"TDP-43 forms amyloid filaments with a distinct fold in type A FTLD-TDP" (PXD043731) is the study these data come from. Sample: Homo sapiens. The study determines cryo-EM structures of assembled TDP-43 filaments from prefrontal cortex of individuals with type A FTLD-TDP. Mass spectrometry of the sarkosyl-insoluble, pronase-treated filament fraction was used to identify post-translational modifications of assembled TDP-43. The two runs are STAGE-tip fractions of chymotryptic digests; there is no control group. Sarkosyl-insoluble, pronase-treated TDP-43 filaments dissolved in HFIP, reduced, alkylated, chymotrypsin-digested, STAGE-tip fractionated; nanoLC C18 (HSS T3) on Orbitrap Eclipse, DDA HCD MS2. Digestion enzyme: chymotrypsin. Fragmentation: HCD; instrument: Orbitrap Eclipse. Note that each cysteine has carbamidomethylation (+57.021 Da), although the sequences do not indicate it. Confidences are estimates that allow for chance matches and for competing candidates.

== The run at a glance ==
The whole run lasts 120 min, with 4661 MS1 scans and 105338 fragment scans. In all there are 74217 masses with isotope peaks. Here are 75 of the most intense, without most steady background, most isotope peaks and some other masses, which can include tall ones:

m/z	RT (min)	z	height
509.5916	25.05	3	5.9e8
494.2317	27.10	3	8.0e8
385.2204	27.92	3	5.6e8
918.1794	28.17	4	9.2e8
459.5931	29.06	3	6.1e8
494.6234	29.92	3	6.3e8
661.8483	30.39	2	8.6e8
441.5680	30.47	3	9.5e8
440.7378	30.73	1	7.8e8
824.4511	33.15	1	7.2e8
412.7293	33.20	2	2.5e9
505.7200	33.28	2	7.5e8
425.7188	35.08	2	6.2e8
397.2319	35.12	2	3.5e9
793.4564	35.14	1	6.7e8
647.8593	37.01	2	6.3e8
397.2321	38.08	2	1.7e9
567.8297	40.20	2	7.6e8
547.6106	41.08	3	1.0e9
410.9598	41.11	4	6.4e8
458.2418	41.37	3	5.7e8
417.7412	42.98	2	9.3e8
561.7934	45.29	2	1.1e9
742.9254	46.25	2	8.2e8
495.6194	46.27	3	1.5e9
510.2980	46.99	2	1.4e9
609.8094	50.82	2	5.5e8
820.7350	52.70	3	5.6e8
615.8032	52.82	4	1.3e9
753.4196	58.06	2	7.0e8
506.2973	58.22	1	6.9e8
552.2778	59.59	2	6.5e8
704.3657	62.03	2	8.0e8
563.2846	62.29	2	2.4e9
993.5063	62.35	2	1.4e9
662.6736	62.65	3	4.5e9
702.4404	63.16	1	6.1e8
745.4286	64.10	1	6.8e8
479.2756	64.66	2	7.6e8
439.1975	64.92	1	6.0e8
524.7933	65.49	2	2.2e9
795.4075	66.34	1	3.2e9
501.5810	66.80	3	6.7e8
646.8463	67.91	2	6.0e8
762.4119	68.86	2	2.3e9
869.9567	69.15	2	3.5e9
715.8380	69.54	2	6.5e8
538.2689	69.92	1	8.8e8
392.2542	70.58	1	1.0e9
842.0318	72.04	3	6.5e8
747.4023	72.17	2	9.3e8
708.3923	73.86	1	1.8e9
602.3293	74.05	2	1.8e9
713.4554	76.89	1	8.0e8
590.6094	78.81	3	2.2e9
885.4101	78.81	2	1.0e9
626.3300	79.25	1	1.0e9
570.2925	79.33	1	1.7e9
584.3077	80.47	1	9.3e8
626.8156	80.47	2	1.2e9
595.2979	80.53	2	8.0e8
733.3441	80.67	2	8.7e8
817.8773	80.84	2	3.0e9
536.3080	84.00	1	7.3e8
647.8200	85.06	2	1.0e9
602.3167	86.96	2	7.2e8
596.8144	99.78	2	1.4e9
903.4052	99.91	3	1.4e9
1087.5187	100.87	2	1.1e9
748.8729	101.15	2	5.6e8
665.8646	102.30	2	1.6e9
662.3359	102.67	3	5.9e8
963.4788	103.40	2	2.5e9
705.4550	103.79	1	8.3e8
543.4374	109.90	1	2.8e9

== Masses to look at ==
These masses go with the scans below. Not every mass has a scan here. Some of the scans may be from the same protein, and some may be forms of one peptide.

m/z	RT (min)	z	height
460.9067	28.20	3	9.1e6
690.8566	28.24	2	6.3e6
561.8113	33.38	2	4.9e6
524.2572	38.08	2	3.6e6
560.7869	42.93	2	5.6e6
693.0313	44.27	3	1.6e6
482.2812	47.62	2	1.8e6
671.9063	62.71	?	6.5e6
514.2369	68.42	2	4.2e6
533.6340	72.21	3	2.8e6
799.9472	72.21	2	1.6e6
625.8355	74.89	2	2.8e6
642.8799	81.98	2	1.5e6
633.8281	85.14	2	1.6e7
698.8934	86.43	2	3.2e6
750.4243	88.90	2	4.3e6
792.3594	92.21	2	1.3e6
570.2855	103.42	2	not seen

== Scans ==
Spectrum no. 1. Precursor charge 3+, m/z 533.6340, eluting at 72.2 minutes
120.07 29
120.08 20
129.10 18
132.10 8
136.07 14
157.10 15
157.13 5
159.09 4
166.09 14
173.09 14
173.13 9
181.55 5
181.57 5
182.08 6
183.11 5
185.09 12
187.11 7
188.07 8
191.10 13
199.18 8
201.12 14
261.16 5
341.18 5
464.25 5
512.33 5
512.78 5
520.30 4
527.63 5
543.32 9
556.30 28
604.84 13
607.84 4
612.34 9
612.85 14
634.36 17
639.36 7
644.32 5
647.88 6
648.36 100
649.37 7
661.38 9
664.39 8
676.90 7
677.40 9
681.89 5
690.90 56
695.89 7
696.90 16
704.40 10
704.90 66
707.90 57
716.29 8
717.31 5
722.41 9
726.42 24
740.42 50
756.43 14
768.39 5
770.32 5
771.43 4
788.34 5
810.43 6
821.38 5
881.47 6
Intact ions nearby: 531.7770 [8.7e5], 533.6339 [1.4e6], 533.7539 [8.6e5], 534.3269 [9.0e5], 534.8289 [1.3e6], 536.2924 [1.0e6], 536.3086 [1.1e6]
Sequences that fit: {"SPSLEARVRDIAIAT": "high, 99%"}
Fragment matches:
648.36	b12++
704.90	b13++
707.90	y13++
740.42	b14++
120.07	y1+
556.30	b10++
157.10	a2+
756.43	y14++
201.12	SL internal
173.09	y2-H2O+
612.85	b11++
191.10	y2+
185.09	b2+
543.32	y10++
173.13	SL-CO internal
664.39	y12++
639.36	b12-H2O++
695.89	b13-H2O++
527.63	p-H2O+++
183.11	SL-H2O internal
607.84	y11++

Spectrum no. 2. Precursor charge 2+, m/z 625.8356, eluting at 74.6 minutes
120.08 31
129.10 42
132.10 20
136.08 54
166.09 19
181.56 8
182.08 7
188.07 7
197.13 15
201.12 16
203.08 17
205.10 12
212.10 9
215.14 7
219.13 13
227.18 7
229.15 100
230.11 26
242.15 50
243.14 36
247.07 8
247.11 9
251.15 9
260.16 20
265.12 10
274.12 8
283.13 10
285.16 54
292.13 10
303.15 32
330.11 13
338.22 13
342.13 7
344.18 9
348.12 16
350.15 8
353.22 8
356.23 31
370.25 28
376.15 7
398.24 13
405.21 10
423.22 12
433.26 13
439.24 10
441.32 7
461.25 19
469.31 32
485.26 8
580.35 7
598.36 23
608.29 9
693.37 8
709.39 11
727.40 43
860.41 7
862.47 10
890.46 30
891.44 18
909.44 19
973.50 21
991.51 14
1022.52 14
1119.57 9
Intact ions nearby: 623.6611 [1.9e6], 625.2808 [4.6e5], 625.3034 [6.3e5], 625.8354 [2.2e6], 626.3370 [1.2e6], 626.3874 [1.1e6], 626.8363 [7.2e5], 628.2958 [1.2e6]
Sequences that fit: {"GGKLLEEYTQL": "high, 99%"}
Fragment matches:
136.08	immonium Y
242.15	y2-H2O+
727.40	b7+
243.14	y2-NH3+
469.31	b5+
356.23	b4+
890.46	b8+
598.36	b6+
973.50	b9-H2O+
260.16	y2+
132.10	y1+
991.51	b9+
338.22	b4-H2O+
709.39	b7-H2O+
862.47	a8+
344.18	y3-NH3+
1119.57	b10+
441.32	a5+

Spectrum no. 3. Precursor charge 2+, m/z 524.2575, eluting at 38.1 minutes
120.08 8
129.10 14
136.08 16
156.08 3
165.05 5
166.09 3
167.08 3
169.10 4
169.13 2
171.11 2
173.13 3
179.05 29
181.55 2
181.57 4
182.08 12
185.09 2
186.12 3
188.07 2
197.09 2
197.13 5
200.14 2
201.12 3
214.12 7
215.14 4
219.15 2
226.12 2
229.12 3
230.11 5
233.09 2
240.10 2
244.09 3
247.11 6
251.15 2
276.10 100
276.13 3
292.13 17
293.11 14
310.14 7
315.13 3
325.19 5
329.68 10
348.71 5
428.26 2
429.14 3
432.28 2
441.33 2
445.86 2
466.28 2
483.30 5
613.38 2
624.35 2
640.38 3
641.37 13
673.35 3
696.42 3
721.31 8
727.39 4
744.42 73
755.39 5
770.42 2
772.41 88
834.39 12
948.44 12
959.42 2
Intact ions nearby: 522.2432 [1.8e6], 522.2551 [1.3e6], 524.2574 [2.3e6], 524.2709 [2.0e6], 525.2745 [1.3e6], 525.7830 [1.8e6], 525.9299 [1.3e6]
Sequences that fit: {"VNIRTGMPC": "high, 99%"}
Fragment matches:
276.10	y2+
772.41	b7+
744.42	a7+
179.05	y1+
641.37	b6+
948.44	y8+
834.39	y7+
721.31	y6+
214.12	b2+
755.39	b7-NH3+
483.30	b4+
186.12	a2+
197.09	b2-NH3+
466.28	b4-NH3+
624.35	b6-NH3+
428.26	IRTG internal

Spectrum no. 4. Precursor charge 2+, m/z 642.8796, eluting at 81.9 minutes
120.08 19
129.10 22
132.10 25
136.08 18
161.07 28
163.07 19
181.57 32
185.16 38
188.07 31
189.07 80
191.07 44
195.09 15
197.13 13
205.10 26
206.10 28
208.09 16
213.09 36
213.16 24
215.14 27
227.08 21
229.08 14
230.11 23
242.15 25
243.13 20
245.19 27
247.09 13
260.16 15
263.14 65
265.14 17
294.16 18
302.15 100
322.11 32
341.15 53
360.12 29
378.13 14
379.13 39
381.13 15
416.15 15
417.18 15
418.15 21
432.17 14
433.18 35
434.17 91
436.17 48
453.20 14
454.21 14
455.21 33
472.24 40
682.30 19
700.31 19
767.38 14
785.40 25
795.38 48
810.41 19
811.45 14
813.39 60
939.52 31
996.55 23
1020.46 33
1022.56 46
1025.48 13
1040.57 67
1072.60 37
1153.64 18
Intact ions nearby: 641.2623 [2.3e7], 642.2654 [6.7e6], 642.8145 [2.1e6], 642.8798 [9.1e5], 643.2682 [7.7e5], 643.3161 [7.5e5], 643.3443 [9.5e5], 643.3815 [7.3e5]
Sequences that fit: {"LVEERLAGATLL": "fairly high, 90%"}
Fragment matches:
1040.57	b10+
1022.56	b10-H2O+
185.16	a2+
1072.60	y10+
939.52	b9+
245.19	y2+
132.10	y1+
213.16	b2+

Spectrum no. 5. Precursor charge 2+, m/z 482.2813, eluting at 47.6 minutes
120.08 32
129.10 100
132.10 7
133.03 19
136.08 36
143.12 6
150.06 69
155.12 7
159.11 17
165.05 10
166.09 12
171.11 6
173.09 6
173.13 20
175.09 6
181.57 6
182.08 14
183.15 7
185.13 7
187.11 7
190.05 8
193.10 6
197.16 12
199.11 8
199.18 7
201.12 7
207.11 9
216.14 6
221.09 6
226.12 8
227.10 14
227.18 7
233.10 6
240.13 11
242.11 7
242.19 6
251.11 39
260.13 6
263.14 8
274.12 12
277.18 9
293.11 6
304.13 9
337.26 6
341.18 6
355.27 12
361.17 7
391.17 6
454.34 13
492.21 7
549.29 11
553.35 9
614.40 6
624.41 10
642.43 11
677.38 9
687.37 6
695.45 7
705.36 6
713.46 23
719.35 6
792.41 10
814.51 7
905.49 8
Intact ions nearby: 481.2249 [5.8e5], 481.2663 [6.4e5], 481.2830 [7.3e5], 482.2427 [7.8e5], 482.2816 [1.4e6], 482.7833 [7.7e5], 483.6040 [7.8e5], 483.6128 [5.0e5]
Sequences that fit: {"KLIVTSATM": "high, 99%"}
Fragment matches:
150.06	y1+
251.11	y2+
713.46	b7+
454.34	b4+
355.27	b3+
642.43	b6+
624.41	b6-H2O+
304.13	y3-H2O+
695.45	b7-H2O+
492.21	y5-H2O+
242.11	TSA-H2O internal
814.51	b8+
361.17	TSAT internal
337.26	b3-H2O+
233.10	y2-H2O+
391.17	y4-H2O+
242.19	b2+
260.13	TSA internal

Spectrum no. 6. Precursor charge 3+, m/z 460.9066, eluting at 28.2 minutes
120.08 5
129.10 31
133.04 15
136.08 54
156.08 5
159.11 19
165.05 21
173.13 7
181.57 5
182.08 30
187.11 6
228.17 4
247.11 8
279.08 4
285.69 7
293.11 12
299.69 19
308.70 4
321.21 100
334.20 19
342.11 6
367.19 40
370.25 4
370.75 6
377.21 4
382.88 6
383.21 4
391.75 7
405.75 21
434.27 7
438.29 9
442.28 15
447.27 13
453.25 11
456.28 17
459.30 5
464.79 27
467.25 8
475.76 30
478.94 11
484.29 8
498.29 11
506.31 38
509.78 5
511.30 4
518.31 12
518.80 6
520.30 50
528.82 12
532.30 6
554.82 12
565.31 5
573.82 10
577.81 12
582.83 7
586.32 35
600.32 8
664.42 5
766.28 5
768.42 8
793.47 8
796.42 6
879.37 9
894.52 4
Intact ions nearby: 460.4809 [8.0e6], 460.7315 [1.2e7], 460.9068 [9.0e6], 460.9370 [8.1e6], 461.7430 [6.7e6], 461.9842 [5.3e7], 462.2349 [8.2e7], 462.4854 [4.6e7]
Sequences that fit: {"LRARAIETQCY": "fairly high, 90%"}
Fragment matches:
136.08	immonium Y
520.30	b9++
182.08	y1+
405.75	b7++
456.28	b8++
133.04	immonium C(cam)
447.27	b8-H2O++
793.47	b7-NH3+
600.32	b10++
342.11	y2+
511.30	b9-H2O++
894.52	b8-NH3+

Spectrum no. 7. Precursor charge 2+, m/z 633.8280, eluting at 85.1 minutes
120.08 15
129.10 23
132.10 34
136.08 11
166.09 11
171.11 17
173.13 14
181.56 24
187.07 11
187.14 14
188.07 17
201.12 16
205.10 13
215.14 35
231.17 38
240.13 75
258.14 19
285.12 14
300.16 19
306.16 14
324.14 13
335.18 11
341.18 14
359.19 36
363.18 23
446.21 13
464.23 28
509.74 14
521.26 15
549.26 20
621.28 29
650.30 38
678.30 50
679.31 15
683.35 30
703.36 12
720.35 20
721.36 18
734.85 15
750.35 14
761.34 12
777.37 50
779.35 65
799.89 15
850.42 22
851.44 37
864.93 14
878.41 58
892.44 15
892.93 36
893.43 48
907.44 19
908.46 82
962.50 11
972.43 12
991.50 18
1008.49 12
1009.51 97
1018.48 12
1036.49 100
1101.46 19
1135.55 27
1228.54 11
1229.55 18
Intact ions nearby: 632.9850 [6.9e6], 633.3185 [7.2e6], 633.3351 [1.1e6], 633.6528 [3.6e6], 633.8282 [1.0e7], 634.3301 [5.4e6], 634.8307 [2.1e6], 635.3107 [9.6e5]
Sequences that fit: {"GSITGPAHWEVL": "high, 99%"}
Fragment matches:
1036.49	b10+
1009.51	y9+
908.46	y8+
240.13	b3-H2O+
231.17	y2+
851.44	y7+
359.19	b4+
215.14	IT internal
132.10	y1+
683.35	y5+
621.28	PAHWE internal
1135.55	b11+
363.18	GPAH internal
720.35	PAHWEV internal
907.44	b9+
258.14	b3+
721.36	b8+
991.50	y9-H2O+
201.12	SI internal
509.74	b10-H2O++
173.13	SI-CO internal
306.16	PAH internal
341.18	b4-H2O+
187.14	IT-CO internal
324.14	HW internal
1018.48	b10-H2O+
703.36	b8-H2O+
1008.49	a10+

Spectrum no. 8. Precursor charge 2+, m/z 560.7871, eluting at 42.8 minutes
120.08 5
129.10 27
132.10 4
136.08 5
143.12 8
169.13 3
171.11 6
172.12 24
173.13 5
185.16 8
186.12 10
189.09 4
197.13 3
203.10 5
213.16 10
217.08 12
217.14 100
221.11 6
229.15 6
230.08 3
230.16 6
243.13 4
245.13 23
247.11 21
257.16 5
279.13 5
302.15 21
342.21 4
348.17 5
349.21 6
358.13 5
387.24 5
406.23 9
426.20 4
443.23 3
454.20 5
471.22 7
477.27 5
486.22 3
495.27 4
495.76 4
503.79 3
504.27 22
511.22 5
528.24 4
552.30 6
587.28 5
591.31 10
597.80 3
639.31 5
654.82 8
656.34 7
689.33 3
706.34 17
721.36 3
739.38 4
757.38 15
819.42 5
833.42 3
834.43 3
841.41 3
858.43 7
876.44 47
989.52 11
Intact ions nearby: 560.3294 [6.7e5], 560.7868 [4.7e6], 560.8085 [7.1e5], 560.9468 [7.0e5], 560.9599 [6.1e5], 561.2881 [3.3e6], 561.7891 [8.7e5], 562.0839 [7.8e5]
Sequences that fit: {"MLGLDNAGKTT": "high, 99%"}
Fragment matches:
217.14	a2+
876.44	y9+
245.13	b2+
302.15	b3+
706.34	y7+
989.52	y10+
186.12	GK internal
591.31	y6+
406.23	y4+
143.12	LG-CO internal
858.43	y9-H2O+
171.11	LG internal
349.21	y3+
221.11	y2+
477.27	y5+
819.42	y8+
257.16	AGK internal
203.10	y2-H2O+
358.13	DNAG internal
495.27	y10++
230.08	DN internal

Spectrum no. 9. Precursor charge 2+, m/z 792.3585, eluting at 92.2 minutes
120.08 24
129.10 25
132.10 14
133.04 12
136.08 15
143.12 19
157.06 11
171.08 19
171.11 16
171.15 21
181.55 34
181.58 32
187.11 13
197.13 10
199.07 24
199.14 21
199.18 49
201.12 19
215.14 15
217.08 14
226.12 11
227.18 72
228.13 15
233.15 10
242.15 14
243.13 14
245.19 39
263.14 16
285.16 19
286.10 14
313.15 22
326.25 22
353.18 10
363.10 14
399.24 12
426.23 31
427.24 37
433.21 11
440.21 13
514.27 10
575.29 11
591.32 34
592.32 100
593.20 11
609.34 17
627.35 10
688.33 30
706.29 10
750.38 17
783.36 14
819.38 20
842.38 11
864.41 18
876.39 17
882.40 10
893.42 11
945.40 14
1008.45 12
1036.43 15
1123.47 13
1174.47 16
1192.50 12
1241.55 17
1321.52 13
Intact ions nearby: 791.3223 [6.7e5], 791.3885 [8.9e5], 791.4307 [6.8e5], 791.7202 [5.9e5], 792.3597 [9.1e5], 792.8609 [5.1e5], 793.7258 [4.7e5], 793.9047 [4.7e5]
Sequences that fit: {"LIVSCDMGCSSEIL": "high, 99%"}
Fragment matches:
227.18	b2+
199.18	a2+
245.19	y2+
688.33	b6+
326.25	b3+
819.38	b7+
876.39	b8+
1036.43	b9+
783.36	p-H2O++
363.10	SCD internal
132.10	y1+
1321.52	b12-H2O+
1123.47	b10+
133.04	immonium C(cam)
1192.50	b11-H2O+

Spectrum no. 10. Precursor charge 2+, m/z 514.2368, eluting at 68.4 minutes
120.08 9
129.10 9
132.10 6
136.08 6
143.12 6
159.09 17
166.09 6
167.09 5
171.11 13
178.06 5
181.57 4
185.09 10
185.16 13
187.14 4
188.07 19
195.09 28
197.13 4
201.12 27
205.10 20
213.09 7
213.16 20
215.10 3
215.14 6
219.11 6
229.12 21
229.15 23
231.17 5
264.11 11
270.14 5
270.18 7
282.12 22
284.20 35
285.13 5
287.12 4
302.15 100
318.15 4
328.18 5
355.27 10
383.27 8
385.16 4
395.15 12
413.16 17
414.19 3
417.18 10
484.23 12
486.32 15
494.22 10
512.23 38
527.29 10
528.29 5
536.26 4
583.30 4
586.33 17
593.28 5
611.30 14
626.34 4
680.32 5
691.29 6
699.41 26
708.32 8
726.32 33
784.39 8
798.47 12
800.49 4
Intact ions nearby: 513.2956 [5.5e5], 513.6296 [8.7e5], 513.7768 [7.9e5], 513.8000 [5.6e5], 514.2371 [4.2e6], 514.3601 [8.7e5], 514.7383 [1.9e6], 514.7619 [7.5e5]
Sequences that fit: {"GHSMVVDPW": "high, 99%"}
Fragment matches:
302.15	y2+
512.23	b5+
726.32	b7+
195.09	b2+
282.12	b3+
205.10	y1+
413.16	b4+
159.09	immonium W
611.30	b6+
395.15	b4-H2O+
484.23	a5+
264.11	b3-H2O+
417.18	y3+
185.09	DP-CO internal
494.22	b5-H2O+
708.32	b7-H2O+
213.09	DP internal
167.09	a2+
593.28	b6-H2O+
385.16	a4+
318.15	SMV internal
583.30	a6+
215.10	VD internal

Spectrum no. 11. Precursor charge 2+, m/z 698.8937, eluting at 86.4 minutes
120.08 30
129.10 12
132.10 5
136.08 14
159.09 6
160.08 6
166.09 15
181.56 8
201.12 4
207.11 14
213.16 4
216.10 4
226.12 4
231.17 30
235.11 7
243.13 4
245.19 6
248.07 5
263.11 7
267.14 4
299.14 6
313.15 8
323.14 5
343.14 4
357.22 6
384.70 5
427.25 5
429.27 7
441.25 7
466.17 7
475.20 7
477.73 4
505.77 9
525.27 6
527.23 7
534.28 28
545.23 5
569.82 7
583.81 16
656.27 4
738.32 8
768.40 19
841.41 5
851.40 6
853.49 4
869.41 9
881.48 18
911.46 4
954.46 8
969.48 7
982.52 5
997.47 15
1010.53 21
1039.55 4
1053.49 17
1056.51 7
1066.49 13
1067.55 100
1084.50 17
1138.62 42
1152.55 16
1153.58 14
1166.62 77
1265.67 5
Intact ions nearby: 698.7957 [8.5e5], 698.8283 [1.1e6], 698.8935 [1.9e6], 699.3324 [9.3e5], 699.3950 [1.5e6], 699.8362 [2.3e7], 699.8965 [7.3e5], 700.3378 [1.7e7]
Sequences that fit: {"LSRPQDALEGVVL": "high, 99%"}
Fragment matches:
1067.55	b10+
1166.62	b11+
1138.62	a11+
231.17	y2+
534.28	b10++
1010.53	b9+
768.40	b7+
881.48	b8+
583.81	b11++
505.77	b9++
441.25	b8++
525.27	b10-H2O++
357.22	b3+
384.70	b7++
132.10	y1+
226.12	PQ internal
243.13	LE internal
1039.55	a10+
201.12	b2+
213.16	y2-H2O+
853.49	a8+

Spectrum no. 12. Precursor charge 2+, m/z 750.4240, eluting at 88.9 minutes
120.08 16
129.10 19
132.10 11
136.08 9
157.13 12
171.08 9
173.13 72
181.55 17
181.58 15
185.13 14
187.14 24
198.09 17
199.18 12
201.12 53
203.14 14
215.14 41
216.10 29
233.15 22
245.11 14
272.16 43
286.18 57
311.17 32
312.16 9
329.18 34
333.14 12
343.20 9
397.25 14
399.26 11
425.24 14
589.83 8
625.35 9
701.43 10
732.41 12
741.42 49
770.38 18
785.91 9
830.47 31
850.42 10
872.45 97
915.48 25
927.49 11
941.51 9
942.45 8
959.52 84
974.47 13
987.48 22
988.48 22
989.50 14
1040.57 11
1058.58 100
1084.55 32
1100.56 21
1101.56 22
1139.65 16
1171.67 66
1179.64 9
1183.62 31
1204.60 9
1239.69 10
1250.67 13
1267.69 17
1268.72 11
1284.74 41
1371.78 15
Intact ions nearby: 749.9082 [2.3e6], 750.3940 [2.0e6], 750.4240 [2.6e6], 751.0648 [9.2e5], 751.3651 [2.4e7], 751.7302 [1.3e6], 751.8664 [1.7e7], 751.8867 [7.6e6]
Sequences that fit: {"QSLLVEERLAGATL": "high, 99%"}
Fragment matches:
1058.58	y10+
959.52	y9+
173.13	SL-CO internal
1171.67	y11+
286.18	y3-H2O+
201.12	SL internal
741.42	p-H2O++
1284.74	y12+
215.14	y2-H2O+
329.18	b3+
311.17	b3-H2O+
830.47	y8+
216.10	b2+
233.15	y2+
198.09	b2-H2O+
1267.69	b12+
1139.65	b10+
1371.78	y13+
185.13	LA internal
425.24	b4-NH3+
1250.67	b12-NH3+
157.13	LA-CO internal
1040.57	y10-H2O+
132.10	y1+
701.43	y7+
343.20	y4-H2O+
312.16	b3-NH3+
625.35	b12-H2O++
941.51	y9-H2O+
1179.64	b11-NH3+
589.83	b11-H2O++

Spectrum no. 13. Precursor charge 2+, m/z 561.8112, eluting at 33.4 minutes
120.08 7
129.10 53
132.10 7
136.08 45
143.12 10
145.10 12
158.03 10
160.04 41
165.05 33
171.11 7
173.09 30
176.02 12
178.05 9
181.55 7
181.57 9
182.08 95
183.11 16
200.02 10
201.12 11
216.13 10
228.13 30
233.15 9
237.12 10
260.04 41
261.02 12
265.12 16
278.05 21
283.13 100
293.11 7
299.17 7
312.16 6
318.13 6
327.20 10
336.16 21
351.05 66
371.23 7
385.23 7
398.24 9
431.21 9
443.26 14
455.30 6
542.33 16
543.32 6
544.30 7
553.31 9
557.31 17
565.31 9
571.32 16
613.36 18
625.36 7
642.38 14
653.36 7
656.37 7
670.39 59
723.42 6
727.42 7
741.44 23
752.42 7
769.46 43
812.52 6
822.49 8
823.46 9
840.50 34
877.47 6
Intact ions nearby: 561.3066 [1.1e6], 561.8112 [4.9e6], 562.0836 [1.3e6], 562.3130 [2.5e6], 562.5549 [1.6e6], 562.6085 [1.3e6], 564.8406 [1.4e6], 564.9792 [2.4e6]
Sequences that fit: {"LNSKGAVVATY": "high, 99%"}
Fragment matches:
283.13	y2+
182.08	y1+
670.39	b7+
136.08	immonium Y
769.46	b8+
840.50	b9+
228.13	b2+
173.09	AT internal
336.16	y3-H2O+
265.12	y2-H2O+
571.32	b6+
443.26	b4+
145.10	AT-CO internal
216.13	SK internal
143.12	AV-CO internal
327.20	GAVV internal
823.46	b9-NH3+
822.49	b9-H2O+
385.23	b8++
752.42	b8-NH3+
171.11	AV internal
653.36	b7-NH3+
543.32	a6+

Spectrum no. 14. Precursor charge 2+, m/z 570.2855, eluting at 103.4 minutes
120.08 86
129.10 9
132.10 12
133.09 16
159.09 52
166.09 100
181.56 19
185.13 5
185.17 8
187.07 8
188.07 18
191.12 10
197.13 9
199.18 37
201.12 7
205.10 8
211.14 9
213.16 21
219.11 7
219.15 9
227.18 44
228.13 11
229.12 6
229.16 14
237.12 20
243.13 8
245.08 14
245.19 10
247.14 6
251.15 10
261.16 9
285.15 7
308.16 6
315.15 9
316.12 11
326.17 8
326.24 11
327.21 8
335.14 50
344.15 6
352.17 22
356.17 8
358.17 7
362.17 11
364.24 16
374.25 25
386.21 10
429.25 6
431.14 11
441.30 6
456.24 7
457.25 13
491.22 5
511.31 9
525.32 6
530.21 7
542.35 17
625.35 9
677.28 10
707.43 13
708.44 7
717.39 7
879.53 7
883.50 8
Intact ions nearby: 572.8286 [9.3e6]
Sequences that fit: {"LLFVDEADAF": "high, 99%"}
Fragment matches:
166.09	y1+
120.08	immonium F
227.18	b2+
199.18	a2+
374.25	b3+
237.12	y2+
362.17	FVD internal
431.14	DEAD internal
219.11	y2-H2O+
717.39	b6+
344.15	VDE internal
491.22	FVDE internal

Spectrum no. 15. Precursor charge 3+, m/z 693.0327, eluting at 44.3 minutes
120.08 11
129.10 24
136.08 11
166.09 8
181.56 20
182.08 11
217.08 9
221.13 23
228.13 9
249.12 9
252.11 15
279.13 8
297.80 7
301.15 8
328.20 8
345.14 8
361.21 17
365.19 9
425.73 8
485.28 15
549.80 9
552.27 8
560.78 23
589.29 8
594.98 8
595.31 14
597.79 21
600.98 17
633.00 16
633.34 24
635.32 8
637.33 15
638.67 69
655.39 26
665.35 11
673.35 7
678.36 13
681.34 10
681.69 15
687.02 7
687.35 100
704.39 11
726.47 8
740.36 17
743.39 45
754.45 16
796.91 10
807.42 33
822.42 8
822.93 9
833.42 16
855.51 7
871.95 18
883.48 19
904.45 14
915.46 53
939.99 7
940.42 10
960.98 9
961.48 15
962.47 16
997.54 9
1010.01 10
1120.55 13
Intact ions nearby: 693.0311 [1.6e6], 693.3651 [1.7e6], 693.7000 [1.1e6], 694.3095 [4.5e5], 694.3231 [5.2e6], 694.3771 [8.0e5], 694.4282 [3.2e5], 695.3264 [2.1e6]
Sequences that fit: {"RLSQIGVENTEENRRLY": "high, 99%"}
Fragment matches:
687.35	p-NH3+++
655.39	b6+
597.79	y9++
883.48	b8+
361.21	y5++
740.36	y12++
754.45	b7+
962.47	y7-NH3+
833.42	y6-NH3+
485.28	b4+
961.48	y7-H2O+
904.45	y15++
182.08	y1+
136.08	immonium Y
704.39	y5-NH3+
796.91	y13++
997.54	b9+
549.80	b10++
960.98	y16++
589.29	y9-NH3++
425.73	y6++
328.20	b6++
345.14	ENT internal
939.99	b16-NH3++
687.02	p-H2O+++

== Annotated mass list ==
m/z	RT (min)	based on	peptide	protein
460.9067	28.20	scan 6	LRARAIETQCY	NIT1
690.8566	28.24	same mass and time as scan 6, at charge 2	LRARAIETQCY	NIT1
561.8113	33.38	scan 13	LNSKGAVVATY	NIT1
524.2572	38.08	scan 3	VNIRTGMPC	DHX38
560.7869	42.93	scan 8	MLGLDNAGKTT	ARL2
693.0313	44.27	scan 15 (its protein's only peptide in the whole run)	RLSQIGVENTEENRRLY	ALDOC (rests on one peptide)
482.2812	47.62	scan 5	KLIVTSATM	DHX38
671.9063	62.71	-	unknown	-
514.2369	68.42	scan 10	GHSMVVDPW	NIT1
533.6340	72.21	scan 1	SPSLEARVRDIAIAT	ATAD3A (or a close relative)
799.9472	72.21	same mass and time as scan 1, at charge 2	SPSLEARVRDIAIAT	ATAD3A (or a close relative)
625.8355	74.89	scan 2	GGKLLEEYTQL	NIT1
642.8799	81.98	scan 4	LVEERLAGATLL	ARL2
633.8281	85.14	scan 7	GSITGPAHWEVL	NIT1
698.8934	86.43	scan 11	LSRPQDALEGVVL	ATAD3A
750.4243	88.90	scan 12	QSLLVEERLAGATL	ARL2
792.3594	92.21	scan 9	LIVSCDMGCSSEIL	DHX38
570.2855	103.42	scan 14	LLFVDEADAF	ATAD3A (or a close relative)

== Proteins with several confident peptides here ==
- Scans 1, 11 and 14: 3 peptides of ATPase family AAA domain-containing protein 3A (ATAD3A, Q9NVI7). These scans cover residues 308-335 and 407-416 of its 586 residues. 2 of the peptides could also come from a close relative.
- Scans 2, 6, 7, 10 and 13: 5 peptides of Deaminated glutathione amidase (NIT1, Q86X76). These scans cover residues 106-116, 149-159, 230-252 and 270-278 of its 327 residues.
- Scans 3, 5 and 9: 3 peptides of Pre-mRNA-splicing factor ATP-dependent RNA helicase PRP16 (DHX38, Q92620). These scans cover residues 679-687, 959-972 and 1091-1099 of its 1227 residues.
- Scans 4, 8 and 12: 3 peptides of ADP-ribosylation factor-like protein 2 (ARL2, P36404). These scans cover residues 21-31 and 107-121 of its 184 residues.